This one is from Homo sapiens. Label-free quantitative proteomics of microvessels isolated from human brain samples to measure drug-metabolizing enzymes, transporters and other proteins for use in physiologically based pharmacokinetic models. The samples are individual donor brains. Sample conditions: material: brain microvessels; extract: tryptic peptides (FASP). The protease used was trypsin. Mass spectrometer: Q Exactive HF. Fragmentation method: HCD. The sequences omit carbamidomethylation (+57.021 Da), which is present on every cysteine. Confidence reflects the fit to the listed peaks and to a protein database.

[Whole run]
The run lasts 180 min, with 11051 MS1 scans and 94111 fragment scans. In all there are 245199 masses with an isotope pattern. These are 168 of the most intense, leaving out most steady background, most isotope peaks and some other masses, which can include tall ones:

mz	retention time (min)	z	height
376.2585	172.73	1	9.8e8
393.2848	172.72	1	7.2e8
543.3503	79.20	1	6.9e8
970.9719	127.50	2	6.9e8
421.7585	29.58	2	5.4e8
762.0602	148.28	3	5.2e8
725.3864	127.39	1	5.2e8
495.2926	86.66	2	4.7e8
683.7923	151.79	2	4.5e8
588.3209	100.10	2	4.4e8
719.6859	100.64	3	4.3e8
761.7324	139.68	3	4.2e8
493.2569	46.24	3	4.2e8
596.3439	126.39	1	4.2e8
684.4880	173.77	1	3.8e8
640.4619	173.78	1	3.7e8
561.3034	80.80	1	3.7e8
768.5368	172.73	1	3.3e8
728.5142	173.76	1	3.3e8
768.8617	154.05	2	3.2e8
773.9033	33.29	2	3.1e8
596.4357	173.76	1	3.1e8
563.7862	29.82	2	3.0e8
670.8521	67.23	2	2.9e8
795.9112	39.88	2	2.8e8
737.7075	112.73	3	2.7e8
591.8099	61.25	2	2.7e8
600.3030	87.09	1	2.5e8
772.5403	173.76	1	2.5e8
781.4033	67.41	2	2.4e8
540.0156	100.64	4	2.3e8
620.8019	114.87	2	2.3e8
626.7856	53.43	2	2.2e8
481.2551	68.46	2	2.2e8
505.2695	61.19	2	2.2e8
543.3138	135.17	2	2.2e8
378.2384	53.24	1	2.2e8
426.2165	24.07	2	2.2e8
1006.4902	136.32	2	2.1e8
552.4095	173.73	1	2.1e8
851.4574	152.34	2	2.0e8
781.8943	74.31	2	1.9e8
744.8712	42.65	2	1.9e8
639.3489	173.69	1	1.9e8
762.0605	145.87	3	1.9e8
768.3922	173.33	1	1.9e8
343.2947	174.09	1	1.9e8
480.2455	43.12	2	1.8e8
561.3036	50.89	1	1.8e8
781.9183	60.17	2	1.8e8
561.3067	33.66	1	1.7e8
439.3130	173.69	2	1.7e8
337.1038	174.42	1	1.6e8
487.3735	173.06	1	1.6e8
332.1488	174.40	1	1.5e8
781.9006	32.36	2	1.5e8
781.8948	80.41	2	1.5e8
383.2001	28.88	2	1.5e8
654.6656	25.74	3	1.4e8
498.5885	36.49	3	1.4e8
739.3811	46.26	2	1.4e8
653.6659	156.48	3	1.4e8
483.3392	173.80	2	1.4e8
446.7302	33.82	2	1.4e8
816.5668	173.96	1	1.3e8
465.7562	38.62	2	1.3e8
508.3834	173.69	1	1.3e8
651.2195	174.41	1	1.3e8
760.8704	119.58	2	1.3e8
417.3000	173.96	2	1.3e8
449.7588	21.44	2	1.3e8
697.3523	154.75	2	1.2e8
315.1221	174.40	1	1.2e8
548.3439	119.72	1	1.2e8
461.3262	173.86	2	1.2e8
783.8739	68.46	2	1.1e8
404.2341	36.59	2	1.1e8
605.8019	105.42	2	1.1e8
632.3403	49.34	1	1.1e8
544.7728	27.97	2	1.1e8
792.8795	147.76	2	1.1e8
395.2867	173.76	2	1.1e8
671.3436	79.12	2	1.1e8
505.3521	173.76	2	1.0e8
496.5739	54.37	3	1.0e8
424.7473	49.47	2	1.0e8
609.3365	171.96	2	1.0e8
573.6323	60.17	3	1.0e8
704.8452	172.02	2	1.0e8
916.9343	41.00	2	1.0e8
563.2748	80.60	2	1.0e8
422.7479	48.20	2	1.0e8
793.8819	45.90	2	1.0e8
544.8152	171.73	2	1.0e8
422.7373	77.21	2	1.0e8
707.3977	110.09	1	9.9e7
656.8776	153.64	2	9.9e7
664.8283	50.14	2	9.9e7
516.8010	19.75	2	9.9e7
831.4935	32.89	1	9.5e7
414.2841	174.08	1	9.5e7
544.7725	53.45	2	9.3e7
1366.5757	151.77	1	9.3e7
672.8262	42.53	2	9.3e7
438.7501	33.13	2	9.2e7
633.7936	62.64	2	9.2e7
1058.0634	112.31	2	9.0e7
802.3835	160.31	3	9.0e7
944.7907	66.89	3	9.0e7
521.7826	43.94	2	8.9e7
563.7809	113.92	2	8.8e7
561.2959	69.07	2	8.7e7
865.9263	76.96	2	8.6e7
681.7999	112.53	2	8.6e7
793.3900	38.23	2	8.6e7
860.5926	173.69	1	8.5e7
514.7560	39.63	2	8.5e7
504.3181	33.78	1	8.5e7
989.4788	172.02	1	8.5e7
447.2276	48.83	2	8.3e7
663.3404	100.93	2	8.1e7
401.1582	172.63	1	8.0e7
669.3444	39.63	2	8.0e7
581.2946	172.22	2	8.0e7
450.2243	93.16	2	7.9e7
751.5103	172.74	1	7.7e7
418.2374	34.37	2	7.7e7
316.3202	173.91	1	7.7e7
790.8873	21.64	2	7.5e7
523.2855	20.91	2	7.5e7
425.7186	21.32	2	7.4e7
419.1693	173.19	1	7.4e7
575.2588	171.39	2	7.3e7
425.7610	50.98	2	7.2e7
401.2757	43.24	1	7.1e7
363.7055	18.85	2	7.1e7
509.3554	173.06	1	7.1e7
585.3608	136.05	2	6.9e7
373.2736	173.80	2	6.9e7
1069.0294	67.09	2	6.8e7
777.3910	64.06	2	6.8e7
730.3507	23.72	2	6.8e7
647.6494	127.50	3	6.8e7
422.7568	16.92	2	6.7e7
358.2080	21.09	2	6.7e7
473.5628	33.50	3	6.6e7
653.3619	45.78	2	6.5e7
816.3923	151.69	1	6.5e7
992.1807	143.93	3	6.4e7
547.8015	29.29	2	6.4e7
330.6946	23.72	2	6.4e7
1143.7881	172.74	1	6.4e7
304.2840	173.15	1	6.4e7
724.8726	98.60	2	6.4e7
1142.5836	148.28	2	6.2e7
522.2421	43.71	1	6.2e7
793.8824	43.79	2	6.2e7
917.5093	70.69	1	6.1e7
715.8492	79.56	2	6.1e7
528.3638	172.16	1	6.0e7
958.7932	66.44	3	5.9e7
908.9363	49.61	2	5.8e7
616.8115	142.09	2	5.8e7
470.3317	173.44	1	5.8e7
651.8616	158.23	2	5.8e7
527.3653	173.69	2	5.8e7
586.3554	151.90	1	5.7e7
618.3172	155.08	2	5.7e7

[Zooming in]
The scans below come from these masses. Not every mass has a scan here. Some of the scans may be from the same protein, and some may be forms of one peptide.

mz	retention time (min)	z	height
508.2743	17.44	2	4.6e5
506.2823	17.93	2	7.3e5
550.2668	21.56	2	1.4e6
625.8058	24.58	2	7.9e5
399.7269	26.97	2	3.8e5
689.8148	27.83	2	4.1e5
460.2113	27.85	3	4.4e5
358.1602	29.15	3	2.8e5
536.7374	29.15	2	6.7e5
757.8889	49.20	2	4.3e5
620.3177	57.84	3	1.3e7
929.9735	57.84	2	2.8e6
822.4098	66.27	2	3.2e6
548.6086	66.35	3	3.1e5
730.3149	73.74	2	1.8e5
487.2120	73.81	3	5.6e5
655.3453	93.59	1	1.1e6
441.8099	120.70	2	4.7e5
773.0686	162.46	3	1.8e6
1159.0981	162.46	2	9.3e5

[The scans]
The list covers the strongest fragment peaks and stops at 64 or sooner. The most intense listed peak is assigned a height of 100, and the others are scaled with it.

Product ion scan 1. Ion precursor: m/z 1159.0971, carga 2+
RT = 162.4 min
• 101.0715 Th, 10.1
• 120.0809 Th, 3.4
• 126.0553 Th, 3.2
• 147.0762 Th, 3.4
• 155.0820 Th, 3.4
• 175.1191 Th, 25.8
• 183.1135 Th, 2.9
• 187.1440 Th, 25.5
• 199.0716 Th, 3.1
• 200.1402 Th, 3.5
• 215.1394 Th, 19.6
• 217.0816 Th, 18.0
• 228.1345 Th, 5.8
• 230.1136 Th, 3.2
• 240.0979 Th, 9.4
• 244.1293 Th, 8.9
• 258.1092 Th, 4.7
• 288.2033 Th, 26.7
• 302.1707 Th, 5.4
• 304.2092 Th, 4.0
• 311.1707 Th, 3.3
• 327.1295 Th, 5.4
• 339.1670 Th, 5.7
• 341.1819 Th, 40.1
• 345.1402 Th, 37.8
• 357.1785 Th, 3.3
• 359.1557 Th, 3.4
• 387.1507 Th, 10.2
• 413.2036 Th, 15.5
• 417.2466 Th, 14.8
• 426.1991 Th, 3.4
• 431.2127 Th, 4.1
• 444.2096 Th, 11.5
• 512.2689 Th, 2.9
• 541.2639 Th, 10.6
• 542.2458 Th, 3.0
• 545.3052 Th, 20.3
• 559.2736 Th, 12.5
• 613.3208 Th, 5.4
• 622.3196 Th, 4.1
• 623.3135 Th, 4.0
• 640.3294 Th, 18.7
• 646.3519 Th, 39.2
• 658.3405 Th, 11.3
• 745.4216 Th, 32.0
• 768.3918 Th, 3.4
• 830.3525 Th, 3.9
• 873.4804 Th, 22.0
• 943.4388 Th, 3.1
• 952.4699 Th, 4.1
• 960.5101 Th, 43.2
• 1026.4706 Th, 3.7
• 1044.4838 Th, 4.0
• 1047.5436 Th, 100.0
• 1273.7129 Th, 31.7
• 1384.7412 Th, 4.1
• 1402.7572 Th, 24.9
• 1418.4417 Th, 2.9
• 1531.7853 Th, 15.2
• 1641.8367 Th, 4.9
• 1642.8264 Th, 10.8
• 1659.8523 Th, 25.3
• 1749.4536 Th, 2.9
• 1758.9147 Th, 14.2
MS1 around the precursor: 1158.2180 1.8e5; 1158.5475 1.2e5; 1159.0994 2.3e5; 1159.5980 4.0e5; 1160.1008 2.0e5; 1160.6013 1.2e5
Best candidate: TLSEQVQEELLSSQVTQELR
Certainty: 0.99
Close rivals: none
Ion assignments: 101.07 is imm Q, 175.12 is y1, 187.14 is a2, 199.07 is internal SE-H2O, 200.14 is internal QV-CO, 215.14 is b2, 217.08 is internal SE, 228.13 is internal QV, 230.11 is internal TQ, 240.10 is internal EQ-H2O, 258.11 is internal EQ, 288.20 is y2, 302.17 is b3, 327.13 is internal SEQ-H2O, 339.17 is internal EQV-H2O, 345.14 is internal SEQ, 357.18 is internal EQV, 359.16 is internal TQE, 387.15 is internal QEE, 413.20 is b4-H2O, 417.25 is y3, 431.21 is b4, 444.21 is internal SEQV, 541.26 is b5-H2O, 542.25 is b5-NH3, 545.31 is y4, 559.27 is b5, 640.33 is b6-H2O, 646.35 is y5, 658.34 is b6, 745.42 is y6, 768.39 is b7-H2O, 873.48 is y7, 960.51 is y8, 1026.47 is b9-H2O, 1044.48 is b9, 1047.54 is y9, 1273.71 is y11, 1384.74 is y12-H2O, 1402.76 is y12, 1531.79 is y13, 1641.84 is y14-H2O, 1642.83 is y14-NH3, 1659.85 is y14, 1758.91 is y15

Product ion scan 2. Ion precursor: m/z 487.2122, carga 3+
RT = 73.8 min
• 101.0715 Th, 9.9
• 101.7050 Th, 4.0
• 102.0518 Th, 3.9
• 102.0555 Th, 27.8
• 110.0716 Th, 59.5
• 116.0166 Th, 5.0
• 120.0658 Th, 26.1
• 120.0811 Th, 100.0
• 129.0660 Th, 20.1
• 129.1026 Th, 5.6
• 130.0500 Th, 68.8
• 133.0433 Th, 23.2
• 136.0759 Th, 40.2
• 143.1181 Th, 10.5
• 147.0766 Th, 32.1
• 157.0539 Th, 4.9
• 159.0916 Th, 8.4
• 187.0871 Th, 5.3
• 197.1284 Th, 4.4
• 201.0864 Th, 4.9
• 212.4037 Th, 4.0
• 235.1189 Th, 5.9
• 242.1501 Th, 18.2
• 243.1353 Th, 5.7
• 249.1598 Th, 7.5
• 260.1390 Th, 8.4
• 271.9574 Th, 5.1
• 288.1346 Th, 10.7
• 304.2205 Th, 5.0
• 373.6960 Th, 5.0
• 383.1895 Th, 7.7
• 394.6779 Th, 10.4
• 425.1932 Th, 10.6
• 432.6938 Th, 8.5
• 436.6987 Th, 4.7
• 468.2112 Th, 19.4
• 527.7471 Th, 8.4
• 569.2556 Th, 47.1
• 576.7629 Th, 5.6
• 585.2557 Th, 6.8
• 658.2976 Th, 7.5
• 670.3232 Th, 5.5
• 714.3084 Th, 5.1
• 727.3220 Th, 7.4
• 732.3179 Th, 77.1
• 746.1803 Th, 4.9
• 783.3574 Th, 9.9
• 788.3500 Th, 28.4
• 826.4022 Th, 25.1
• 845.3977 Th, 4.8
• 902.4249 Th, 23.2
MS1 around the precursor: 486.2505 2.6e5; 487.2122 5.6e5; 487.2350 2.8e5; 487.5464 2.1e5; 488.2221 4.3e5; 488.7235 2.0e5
Best candidate: TWHPEHFFCAQ
Certainty: 0.99
Close rivals: none
Ion assignments: 101.07 is imm Q, 102.06 is imm E, 110.07 is imm H, 120.08 is imm F, 129.07 is y1-H2O, 130.05 is y1-NH3, 133.04 is imm C(cam), 147.08 is y1, 159.09 is imm W, 201.09 is y2-NH3, 235.12 is internal HP, 260.14 is a2, 288.13 is b2, 394.68 is b6++, 425.19 is b3, 468.21 is b7++, 658.30 is internal PEHFF, 788.35 is b6

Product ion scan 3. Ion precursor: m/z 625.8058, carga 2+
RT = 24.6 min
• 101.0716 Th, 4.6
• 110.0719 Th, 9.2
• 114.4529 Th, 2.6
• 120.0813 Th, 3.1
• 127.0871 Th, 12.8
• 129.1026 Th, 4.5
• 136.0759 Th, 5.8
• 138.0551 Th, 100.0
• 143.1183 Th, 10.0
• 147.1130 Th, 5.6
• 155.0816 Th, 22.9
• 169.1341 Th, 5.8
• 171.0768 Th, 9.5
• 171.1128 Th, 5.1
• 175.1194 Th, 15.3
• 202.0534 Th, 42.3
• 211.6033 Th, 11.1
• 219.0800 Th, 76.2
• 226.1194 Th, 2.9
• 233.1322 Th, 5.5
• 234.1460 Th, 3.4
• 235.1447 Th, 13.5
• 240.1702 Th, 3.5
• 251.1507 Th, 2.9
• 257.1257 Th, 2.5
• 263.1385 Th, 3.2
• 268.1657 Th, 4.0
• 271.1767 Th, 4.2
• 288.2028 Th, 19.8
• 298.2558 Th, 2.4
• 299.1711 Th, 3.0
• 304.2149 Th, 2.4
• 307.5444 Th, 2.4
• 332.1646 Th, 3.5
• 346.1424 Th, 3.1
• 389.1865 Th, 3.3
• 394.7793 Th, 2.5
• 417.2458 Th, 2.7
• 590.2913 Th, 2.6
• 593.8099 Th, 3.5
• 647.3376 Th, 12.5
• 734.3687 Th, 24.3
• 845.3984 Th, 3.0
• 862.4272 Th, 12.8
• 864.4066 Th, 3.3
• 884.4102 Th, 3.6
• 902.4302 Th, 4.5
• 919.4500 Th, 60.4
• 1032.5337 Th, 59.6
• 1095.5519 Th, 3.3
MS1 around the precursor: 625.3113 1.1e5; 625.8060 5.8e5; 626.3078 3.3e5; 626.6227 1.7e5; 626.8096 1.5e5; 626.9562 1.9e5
Best candidate: AM[+15.9949]LGQSTEELR
Certainty: 0.99
Close rivals: none
Ion assignments: 101.07 is imm Q, 143.12 is internal LG-CO, 155.08 is b2-CH4SO, 171.11 is internal LG, 175.12 is y1, 219.08 is b2, 268.17 is b3-CH4SO, 271.18 is y2-NH3, 288.20 is y2, 299.17 is internal LGQ, 332.16 is b3, 389.19 is b4, 417.25 is y3, 590.29 is y10++, 593.81 is p-CH4SO++, 647.34 is y5, 734.37 is y6, 845.40 is y7-NH3, 862.43 is y7, 902.43 is y8-NH3, 919.45 is y8, 1032.53 is y9

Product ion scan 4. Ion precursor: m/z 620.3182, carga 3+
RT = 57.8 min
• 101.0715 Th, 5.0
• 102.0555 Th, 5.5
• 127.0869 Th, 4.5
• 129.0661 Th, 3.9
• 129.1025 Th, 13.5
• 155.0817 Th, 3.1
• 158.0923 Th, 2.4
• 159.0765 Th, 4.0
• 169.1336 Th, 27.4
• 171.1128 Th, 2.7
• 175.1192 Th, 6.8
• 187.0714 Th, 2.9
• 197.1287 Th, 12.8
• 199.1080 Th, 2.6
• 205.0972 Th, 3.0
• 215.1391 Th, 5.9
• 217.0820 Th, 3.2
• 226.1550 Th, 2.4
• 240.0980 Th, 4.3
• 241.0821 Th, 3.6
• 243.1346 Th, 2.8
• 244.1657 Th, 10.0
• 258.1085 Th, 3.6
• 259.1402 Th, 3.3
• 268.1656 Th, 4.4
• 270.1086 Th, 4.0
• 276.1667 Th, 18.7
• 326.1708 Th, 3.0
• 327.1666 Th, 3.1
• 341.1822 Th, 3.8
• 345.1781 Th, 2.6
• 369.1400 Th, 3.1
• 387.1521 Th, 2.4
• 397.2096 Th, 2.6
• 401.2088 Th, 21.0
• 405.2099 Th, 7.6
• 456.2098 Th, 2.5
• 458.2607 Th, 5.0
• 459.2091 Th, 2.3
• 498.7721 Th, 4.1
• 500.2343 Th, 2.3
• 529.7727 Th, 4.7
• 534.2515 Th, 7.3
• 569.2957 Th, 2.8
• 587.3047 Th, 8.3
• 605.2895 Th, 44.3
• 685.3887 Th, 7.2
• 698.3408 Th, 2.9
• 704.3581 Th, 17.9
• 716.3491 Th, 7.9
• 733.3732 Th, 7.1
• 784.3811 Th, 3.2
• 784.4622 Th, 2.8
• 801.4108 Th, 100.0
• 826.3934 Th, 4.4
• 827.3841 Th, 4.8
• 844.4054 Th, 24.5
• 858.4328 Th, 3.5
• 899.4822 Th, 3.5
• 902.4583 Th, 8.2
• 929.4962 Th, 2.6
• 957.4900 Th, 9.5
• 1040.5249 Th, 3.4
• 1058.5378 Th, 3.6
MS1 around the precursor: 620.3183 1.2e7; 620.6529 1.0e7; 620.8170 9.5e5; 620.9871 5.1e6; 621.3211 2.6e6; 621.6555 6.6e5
Best candidate: KSELEEQLTPVAEETR
Certainty: 0.99
Close rivals: none
Ion assignments: 101.07 is imm Q, 102.06 is imm E, 158.09 is y1-NH3, 169.13 is internal PV-CO, 171.11 is internal VA, 175.12 is y1, 197.13 is internal PV, 199.11 is b2-NH3, 215.14 is internal LT, 217.08 is internal SE, 240.10 is internal EQ-H2O, 243.13 is internal EL, 258.11 is internal EQ, 259.14 is y2-NH3, 268.17 is internal PVA, 276.17 is y2, 327.17 is b3-H2O, 345.18 is b3, 369.14 is internal EEQ-H2O, 387.15 is internal EEQ, 397.21 is internal PVAE, 401.21 is y7++, 405.21 is y3, 458.26 is b4, 459.21 is internal SELE, 500.23 is internal LEEQ, 529.77 is b9++, 534.25 is y4, 569.30 is b5-H2O, 587.30 is b5, 605.29 is y5, 698.34 is b6-H2O, 704.36 is y6, 716.35 is b6, 784.38 is y7-NH3, 801.41 is y7, 826.39 is b7-H2O, 827.38 is b7-NH3, 844.41 is b7, 902.46 is y8, 929.50 is a8, 957.49 is b8, 1040.52 is b9-H2O, 1058.54 is b9

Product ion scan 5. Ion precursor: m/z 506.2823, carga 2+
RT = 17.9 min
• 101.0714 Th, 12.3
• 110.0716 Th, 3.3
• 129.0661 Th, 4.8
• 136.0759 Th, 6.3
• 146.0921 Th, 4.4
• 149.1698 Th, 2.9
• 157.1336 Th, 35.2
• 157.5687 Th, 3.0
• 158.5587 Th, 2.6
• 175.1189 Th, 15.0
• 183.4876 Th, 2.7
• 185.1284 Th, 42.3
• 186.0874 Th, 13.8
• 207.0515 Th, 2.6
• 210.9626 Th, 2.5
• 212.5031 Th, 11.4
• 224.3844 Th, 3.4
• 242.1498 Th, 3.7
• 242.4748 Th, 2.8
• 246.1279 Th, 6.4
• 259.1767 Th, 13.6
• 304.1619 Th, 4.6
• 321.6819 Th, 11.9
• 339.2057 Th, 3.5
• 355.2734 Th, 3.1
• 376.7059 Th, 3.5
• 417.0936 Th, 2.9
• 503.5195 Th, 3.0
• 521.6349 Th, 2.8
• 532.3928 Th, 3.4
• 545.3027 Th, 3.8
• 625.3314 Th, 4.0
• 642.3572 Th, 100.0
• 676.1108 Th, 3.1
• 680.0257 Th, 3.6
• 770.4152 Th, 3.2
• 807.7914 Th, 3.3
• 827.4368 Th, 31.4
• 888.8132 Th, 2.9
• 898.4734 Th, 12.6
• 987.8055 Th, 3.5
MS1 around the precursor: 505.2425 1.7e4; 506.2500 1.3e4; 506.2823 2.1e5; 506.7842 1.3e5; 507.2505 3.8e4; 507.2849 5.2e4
Best candidate: LAGQPLQER
Certainty: 0.99
Close rivals: none
Ion assignments: 101.07 is imm Q, 129.07 is internal AG, 157.13 is a2, 175.12 is y1, 185.13 is b2, 186.09 is internal GQ, 242.15 is b3, 304.16 is y2, 321.68 is y5++, 376.71 is y6-H2O++, 545.30 is y4, 625.33 is y5-NH3, 642.36 is y5, 770.42 is y6, 827.44 is y7, 898.47 is y8

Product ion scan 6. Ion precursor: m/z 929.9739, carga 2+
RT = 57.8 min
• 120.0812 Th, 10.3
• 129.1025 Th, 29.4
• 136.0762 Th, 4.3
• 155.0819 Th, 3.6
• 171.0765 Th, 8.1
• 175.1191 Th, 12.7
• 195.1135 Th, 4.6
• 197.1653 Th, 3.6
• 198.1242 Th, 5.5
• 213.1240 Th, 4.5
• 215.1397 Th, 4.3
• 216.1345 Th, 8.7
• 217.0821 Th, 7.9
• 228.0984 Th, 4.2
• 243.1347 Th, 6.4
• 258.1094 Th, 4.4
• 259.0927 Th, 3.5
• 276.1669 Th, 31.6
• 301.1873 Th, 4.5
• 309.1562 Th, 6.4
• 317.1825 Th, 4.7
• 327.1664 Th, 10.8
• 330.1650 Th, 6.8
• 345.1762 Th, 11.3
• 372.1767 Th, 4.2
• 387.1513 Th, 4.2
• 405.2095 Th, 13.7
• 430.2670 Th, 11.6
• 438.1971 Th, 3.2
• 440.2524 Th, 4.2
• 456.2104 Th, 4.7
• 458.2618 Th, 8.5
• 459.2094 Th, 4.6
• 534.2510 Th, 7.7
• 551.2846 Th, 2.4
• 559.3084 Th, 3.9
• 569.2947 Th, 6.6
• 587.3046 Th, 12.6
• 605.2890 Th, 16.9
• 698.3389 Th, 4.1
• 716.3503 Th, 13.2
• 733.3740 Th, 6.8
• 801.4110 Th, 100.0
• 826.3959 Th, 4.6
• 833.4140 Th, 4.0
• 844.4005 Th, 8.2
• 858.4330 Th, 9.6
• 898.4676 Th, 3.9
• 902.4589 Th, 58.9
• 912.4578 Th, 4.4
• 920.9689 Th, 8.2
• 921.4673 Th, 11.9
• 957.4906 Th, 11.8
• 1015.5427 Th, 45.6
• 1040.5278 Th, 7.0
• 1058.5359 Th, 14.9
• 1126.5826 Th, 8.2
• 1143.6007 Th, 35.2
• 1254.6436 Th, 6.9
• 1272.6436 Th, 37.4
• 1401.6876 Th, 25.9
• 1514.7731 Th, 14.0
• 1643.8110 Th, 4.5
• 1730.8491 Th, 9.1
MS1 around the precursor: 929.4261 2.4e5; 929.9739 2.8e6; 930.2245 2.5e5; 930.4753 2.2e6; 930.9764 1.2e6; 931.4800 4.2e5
Same neutral mass as scan 4, in a different charge state and at about the same time. Recurring here: scan 4's b9, y1, y2, y3, y4, y5, y7 and y8.
Best candidate: KSELEEQLTPVAEETR
Certainty: 0.99
Close rivals: none
Ion assignments: 175.12 is y1, 198.12 is b2-H2O, 215.14 is internal LT, 216.13 is b2, 217.08 is internal SE, 243.13 is internal EL, 258.11 is internal EQ, 259.09 is internal EE, 276.17 is y2, 317.18 is a3, 327.17 is b3-H2O, 330.17 is internal SEL, 345.18 is b3, 372.18 is internal ELE, 387.15 is internal EEQ, 405.21 is y3, 430.27 is a4, 440.25 is b4-H2O, 458.26 is b4, 459.21 is internal SELE, 534.25 is y4, 559.31 is a5, 569.29 is b5-H2O, 587.30 is b5, 605.29 is y5, 698.34 is b6-H2O, 716.35 is b6, 801.41 is y7, 826.40 is b7-H2O, 844.40 is b7, 902.46 is y8, 920.97 is p-H2O++, 921.47 is p-NH3++, 957.49 is b8, 1015.54 is y9, 1040.53 is b9-H2O, 1058.54 is b9, 1126.58 is y10-NH3, 1143.60 is y10, 1272.64 is y11, 1401.69 is y12, 1514.77 is y13, 1643.81 is y14, 1730.85 is y15

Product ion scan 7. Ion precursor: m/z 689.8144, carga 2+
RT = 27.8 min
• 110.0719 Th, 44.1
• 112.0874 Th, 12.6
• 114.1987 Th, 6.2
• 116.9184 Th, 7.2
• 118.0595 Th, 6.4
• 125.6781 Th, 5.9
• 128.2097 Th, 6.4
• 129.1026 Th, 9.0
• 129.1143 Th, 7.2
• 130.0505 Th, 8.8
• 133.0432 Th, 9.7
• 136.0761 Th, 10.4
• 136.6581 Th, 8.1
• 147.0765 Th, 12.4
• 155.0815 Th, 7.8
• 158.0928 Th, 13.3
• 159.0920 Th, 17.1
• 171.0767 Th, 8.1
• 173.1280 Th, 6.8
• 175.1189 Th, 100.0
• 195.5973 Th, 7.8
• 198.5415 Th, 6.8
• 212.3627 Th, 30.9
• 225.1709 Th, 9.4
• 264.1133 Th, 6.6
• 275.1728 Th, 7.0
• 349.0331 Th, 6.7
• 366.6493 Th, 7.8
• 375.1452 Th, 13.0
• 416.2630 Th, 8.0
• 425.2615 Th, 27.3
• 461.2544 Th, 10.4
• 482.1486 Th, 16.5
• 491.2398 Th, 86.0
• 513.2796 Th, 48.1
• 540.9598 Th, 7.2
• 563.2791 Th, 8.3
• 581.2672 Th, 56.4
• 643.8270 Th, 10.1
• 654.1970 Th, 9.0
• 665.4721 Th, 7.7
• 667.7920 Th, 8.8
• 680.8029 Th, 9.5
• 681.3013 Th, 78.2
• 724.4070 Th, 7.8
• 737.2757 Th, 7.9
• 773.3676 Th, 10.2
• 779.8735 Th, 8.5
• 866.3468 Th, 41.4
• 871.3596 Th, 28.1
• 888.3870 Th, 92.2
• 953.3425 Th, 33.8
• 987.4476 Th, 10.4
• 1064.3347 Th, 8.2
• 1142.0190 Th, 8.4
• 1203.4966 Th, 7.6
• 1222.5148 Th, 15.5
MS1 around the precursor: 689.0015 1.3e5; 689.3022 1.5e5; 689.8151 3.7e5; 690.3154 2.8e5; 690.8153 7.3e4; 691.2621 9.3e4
Best candidate: RLGADMEDVCGR
Certainty: 0.99
Close rivals: none
Ion assignments: 112.09 is imm R-NH3, 129.11 is a1, 133.04 is imm C(cam), 158.09 is y1-NH3, 175.12 is y1, 375.15 is y3-NH3, 491.24 is y4, 513.28 is b5, 680.80 is p-H2O++, 681.30 is p-NH3++, 773.37 is b7, 866.35 is y7, 871.36 is b8-NH3, 888.39 is b8, 987.45 is b9, 1222.51 is y11

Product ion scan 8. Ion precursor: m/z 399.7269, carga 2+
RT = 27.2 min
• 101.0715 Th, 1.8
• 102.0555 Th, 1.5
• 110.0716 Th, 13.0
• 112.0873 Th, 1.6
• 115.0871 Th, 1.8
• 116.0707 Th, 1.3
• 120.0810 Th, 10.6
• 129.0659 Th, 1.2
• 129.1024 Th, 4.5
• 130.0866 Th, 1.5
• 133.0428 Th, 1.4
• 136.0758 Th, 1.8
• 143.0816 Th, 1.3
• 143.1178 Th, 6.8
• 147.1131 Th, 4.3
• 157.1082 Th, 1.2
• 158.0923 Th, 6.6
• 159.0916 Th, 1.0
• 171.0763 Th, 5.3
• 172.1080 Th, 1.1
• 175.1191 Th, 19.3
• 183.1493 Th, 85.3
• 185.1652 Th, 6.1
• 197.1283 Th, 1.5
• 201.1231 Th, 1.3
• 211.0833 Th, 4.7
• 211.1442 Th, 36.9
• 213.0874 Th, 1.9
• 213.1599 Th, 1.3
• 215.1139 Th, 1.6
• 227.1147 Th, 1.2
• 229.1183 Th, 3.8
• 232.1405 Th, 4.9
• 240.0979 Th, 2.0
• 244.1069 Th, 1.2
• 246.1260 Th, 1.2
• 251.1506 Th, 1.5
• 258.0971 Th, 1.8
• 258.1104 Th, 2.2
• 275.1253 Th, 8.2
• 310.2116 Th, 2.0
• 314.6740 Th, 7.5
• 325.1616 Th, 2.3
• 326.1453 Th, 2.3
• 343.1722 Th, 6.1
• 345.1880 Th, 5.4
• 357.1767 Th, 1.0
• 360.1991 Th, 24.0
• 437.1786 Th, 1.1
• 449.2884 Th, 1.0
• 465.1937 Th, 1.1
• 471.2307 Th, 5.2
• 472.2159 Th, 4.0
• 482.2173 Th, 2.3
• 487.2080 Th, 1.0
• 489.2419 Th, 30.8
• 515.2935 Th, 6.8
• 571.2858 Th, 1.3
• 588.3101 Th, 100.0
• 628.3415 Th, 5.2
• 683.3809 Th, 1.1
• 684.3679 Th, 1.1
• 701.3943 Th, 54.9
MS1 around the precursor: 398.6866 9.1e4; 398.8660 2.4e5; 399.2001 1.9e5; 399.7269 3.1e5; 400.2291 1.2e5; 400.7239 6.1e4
Best candidate: PLVEQGR
Certainty: 0.99
Close rivals: none
Ion assignments: 101.07 is imm Q, 102.06 is imm E, 112.09 is imm R-NH3, 157.11 is y1-H2O, 158.09 is y1-NH3, 175.12 is y1, 183.15 is a2, 185.17 is internal LV-CO, 201.12 is internal VE-CO, 211.14 is b2, 213.16 is internal LV, 215.11 is y2-NH3, 229.12 is internal VE, 232.14 is y2, 240.10 is internal EQ-H2O, 258.11 is internal EQ, 310.21 is b3, 343.17 is y3-NH3, 357.18 is internal VEQ, 360.20 is y3, 471.23 is y4-H2O, 472.22 is y4-NH3, 489.24 is y4, 571.29 is y5-NH3, 588.31 is y5, 683.38 is y6-H2O, 684.37 is y6-NH3, 701.39 is y6

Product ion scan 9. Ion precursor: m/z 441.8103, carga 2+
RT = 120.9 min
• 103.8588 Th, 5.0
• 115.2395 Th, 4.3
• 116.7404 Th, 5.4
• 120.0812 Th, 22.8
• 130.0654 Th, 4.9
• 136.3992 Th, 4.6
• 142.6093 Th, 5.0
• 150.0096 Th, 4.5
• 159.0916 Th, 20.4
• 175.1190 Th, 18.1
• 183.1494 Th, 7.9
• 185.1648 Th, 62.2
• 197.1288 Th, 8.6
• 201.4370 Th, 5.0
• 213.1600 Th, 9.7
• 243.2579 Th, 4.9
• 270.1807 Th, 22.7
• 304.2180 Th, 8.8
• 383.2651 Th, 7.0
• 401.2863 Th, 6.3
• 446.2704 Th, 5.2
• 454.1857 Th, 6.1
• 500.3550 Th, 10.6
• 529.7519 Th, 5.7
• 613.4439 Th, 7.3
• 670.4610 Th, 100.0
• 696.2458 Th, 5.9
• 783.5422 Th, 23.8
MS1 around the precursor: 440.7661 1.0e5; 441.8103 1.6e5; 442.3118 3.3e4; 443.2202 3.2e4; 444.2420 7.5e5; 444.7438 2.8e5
Best candidate: VLGLVLLR
Certainty: 0.99
Close rivals: none
Ion assignments: 175.12 is y1, 185.16 is a2, 213.16 is b2, 270.18 is b3, 383.27 is b4, 401.29 is y3, 500.36 is y4, 613.44 is y5, 670.46 is y6, 783.54 is y7

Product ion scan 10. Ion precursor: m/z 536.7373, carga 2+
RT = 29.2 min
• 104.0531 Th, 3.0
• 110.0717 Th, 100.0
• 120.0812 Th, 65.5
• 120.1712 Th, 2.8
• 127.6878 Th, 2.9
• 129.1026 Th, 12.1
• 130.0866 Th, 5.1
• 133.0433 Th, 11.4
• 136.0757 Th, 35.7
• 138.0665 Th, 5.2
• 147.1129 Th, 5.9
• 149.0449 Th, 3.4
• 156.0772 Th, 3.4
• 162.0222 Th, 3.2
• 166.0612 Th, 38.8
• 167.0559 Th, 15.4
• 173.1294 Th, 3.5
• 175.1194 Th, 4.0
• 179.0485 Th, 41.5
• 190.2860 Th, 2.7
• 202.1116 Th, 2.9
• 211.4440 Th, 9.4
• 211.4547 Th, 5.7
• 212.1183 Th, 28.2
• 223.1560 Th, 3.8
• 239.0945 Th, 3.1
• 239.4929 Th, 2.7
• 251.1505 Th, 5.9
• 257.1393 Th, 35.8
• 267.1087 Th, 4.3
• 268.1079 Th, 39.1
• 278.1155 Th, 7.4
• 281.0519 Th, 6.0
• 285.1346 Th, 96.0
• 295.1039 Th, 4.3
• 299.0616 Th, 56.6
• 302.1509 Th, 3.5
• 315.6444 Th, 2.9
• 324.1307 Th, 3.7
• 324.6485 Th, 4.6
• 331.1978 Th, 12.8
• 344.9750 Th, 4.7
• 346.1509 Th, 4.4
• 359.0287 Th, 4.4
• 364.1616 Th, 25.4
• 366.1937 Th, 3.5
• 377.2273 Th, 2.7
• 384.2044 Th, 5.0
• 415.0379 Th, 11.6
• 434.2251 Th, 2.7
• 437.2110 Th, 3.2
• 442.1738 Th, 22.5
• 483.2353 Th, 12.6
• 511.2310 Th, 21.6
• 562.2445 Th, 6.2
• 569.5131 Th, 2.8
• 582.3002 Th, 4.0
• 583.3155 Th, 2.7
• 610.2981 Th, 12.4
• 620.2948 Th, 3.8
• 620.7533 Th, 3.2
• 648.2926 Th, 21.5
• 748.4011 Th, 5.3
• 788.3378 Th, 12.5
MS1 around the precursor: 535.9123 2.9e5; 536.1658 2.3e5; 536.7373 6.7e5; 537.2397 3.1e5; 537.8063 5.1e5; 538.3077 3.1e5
Best candidate: FHPEHFVC
Certainty: 0.98
Close rivals: none
Ion assignments: 110.07 is imm H, 120.08 is imm F, 133.04 is imm C(cam), 179.05 is y1, 257.14 is a2, 267.11 is internal EH, 278.12 is y2, 285.13 is b2, 315.64 is b5-H2O++, 324.65 is b5++, 346.15 is y5++, 364.16 is internal HPE, 384.20 is internal HFV, 483.24 is a4, 511.23 is b4, 562.24 is y4, 610.30 is internal PEHFV, 620.29 is a5, 648.29 is b5, 788.34 is y6

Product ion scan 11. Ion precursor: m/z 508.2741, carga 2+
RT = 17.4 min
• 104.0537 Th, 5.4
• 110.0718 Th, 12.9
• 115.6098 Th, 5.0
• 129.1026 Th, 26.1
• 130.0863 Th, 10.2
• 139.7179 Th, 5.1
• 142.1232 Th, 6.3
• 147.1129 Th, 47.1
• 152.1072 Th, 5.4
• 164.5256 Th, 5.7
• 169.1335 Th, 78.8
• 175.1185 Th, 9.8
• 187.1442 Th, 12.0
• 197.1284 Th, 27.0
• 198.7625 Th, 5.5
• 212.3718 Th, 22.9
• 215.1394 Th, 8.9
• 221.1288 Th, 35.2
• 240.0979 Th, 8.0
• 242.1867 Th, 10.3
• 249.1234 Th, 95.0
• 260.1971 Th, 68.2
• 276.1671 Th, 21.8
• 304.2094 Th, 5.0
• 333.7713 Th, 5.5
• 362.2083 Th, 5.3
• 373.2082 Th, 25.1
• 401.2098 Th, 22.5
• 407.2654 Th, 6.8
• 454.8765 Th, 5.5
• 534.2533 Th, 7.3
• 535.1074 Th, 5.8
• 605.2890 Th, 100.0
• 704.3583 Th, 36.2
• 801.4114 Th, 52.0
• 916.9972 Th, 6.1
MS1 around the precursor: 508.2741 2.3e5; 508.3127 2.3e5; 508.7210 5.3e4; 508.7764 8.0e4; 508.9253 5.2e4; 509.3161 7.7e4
Against scan 4, this peptide measures about 843.40 Da lighter. Shared peaks include scan 4's y1, y2, y4, y5, y6, y7 and y7++. Shifted by that mass: scan 4's b9 to 215.14 (b2 here).
Best candidate: LTPVAEETR
Certainty: 0.99
Close rivals: none
Ion assignments: 175.12 is y1, 187.14 is a2, 197.13 is b2-H2O, 215.14 is b2, 276.17 is y2, 401.21 is y7++, 534.25 is y4, 605.29 is y5, 704.36 is y6, 801.41 is y7

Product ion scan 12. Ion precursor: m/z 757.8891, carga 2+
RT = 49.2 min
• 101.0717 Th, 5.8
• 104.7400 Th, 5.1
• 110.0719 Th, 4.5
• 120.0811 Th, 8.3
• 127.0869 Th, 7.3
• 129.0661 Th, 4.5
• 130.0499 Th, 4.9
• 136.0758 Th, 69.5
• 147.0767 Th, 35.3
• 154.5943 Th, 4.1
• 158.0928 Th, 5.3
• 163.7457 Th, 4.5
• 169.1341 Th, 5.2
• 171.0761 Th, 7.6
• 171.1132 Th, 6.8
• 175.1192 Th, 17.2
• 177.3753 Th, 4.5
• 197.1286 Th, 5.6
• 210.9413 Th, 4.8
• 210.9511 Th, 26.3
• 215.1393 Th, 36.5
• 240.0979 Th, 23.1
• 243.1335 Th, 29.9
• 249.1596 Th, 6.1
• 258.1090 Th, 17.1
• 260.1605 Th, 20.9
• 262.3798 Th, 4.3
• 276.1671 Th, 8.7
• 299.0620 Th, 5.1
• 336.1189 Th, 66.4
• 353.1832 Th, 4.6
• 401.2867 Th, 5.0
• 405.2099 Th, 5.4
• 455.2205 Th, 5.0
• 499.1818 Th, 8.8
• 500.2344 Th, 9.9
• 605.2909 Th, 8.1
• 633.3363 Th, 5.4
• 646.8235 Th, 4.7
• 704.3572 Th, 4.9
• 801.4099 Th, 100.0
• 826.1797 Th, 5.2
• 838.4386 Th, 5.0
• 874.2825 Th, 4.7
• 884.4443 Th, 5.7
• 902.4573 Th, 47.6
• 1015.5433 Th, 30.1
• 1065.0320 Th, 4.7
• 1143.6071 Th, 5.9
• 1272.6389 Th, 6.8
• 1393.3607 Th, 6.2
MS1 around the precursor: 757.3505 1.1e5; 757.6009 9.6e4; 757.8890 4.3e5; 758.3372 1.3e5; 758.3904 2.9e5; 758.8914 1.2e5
Relative to scan 4, this peptide measures about 344.17 Da lighter. Recurring here: that scan's y1, y2, y3, y5, y6, y7 and y8. Shifted by that mass: scan 4's b5 to 243.13 (b2 here), b7 to 500.23 (b4 here).
Best candidate: LEEQLTPVAEETR
Certainty: 0.99
Close rivals: none
Ion assignments: 101.07 is imm Q, 158.09 is y1-NH3, 169.13 is internal PV-CO, 171.11 is internal VA, 175.12 is y1, 197.13 is internal PV, 215.14 is a2, 240.10 is internal EQ-H2O, 243.13 is b2, 258.11 is internal EQ, 276.17 is y2, 405.21 is y3, 500.23 is b4, 605.29 is y5, 704.36 is y6, 801.41 is y7, 884.44 is y8-H2O, 902.46 is y8, 1015.54 is y9, 1143.61 is y10, 1272.64 is y11

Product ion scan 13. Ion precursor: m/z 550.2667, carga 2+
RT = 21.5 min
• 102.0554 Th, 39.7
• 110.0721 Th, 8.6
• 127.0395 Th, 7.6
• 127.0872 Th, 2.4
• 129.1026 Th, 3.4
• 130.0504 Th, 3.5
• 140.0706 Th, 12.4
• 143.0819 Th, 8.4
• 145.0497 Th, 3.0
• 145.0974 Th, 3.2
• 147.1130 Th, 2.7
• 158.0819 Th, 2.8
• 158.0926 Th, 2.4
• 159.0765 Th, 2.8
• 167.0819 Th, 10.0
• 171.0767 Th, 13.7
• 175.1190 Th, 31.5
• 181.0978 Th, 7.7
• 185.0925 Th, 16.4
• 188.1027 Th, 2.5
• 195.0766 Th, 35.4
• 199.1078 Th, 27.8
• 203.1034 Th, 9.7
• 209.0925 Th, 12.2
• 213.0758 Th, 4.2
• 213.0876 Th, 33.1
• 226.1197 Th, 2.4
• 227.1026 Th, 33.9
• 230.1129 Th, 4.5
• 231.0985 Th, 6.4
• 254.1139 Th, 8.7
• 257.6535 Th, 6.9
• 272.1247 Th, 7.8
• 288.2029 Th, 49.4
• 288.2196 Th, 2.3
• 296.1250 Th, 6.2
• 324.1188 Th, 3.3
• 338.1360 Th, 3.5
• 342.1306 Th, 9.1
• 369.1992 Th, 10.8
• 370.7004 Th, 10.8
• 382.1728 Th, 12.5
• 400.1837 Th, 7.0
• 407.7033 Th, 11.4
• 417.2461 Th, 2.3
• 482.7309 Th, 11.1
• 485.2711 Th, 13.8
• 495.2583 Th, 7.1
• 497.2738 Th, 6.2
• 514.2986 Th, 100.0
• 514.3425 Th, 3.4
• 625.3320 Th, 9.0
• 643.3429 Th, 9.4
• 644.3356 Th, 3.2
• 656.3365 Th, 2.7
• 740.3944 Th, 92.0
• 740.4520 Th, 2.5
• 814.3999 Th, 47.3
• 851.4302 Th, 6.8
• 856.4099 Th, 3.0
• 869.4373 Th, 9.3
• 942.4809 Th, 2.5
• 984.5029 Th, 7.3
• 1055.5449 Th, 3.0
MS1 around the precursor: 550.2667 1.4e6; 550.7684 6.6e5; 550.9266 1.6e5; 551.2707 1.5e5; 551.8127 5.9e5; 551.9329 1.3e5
Best candidate: ETEPEPELR
Certainty: 0.99
Close rivals: none
Ion assignments: 102.06 is a1, 158.09 is y1-NH3, 175.12 is y1, 199.11 is internal EP-CO, 203.10 is a2, 209.09 is internal EP-H2O, 213.09 is b2-H2O, 227.10 is internal EP, 231.10 is b2, 257.65 is y4++, 288.20 is y2, 342.13 is b3-H2O, 370.70 is y6++, 417.25 is y3, 497.27 is y4-NH3, 514.30 is y4, 625.33 is y5-H2O, 643.34 is y5, 740.39 is y6, 851.43 is y7-H2O, 869.44 is y7

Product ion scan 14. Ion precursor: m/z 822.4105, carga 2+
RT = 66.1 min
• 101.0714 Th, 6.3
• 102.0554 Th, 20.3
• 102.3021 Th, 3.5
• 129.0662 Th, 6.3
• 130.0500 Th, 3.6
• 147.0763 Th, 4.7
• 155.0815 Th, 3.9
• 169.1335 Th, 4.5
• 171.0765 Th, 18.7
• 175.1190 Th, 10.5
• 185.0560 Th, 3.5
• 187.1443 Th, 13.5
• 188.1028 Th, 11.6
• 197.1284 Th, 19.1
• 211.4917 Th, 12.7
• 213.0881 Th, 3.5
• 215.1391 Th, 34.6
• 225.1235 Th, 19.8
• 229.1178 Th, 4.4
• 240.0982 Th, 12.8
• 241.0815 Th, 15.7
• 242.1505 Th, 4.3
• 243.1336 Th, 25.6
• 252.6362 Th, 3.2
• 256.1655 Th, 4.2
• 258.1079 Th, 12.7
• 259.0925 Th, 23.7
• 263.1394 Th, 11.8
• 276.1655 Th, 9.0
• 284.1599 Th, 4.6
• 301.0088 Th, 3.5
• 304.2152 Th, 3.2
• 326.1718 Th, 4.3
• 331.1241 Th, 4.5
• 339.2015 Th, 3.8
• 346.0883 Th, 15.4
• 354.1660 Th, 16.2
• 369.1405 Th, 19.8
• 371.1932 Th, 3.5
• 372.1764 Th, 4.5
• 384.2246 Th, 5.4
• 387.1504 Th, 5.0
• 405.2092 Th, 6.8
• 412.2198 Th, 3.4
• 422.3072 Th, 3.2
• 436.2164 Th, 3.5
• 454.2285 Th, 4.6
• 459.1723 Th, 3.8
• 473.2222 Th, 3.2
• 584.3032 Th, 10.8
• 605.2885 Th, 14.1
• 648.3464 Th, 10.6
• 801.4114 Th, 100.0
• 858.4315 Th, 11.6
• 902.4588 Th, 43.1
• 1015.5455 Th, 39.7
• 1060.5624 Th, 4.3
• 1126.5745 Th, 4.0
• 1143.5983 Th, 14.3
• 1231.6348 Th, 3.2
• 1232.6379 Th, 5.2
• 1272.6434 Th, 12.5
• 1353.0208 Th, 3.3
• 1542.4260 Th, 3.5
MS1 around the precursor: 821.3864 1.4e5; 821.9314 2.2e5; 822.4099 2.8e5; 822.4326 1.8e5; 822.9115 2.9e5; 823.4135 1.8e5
Relative to scan 12, this peptide measures about 129.04 Da heavier. Recurring here: that scan's y2, y3, y5, y7, y8, y9, y10 and y11. Moved by the same mass: that scan's b2 to 372.18 (b3 here).
Best candidate: ELEEQLTPVAEETR
Certainty: 0.99
Close rivals: none
Ion assignments: 101.07 is imm Q, 102.06 is a1, 169.13 is internal PV-CO, 175.12 is y1, 197.13 is internal PV, 215.14 is a2, 225.12 is b2-H2O, 240.10 is internal EQ-H2O, 241.08 is internal EE-H2O, 242.15 is internal QL, 243.13 is b2, 258.11 is internal EQ, 259.09 is internal EE, 276.17 is y2, 354.17 is b3-H2O, 369.14 is internal EEQ-H2O, 371.19 is internal EQL, 372.18 is b3, 387.15 is internal EEQ, 405.21 is y3, 605.29 is y5, 801.41 is y7, 902.46 is y8, 1015.55 is y9, 1126.57 is y10-NH3, 1143.60 is y10, 1272.64 is y11

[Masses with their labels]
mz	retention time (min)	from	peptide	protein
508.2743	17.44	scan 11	LTPVAEETR	APOE
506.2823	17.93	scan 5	LAGQPLQER	APOE
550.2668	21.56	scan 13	ETEPEPELR	APOE
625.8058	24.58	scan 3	AM[+15.9949]LGQSTEELR	APOE
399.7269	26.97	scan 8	PLVEQGR	APOE
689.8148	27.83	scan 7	RLGADMEDVCGR	APOE
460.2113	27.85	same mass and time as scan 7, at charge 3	RLGADMEDVCGR	APOE
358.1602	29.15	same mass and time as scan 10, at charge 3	FHPEHFVC	PXN (or a close relative)
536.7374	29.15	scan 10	FHPEHFVC	PXN (or a close relative)
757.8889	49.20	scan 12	LEEQLTPVAEETR	APOE
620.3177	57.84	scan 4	KSELEEQLTPVAEETR	APOE
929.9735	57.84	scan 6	KSELEEQLTPVAEETR	APOE
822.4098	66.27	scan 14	ELEEQLTPVAEETR	APOE
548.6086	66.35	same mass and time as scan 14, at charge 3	ELEEQLTPVAEETR	APOE
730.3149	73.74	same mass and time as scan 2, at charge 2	TWHPEHFFCAQ	PXN
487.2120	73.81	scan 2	TWHPEHFFCAQ	PXN
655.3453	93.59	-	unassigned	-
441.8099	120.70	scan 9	VLGLVLLR	SNRPB (or a close relative)
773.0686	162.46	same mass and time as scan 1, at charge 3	TLSEQVQEELLSSQVTQELR	APOE
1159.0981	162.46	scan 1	TLSEQVQEELLSSQVTQELR	APOE

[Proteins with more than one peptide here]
- Scans 1, 3, 4, 5, 6, 7, 8, 11, 12, 13 and 14: 10 peptides of Apolipoprotein E (APOE, P02649). These scans cover residues 25-33, 60-79, 93-108, 121-132, 142-152, 201-207 and 216-224 of its 317 residues.
- Scans 2 and 10: 2 peptides of Paxillin (PXN, P49023). These scans cover residues 435-445 and 554-561 of its 591 residues. 1 of the peptides could also come from a close relative.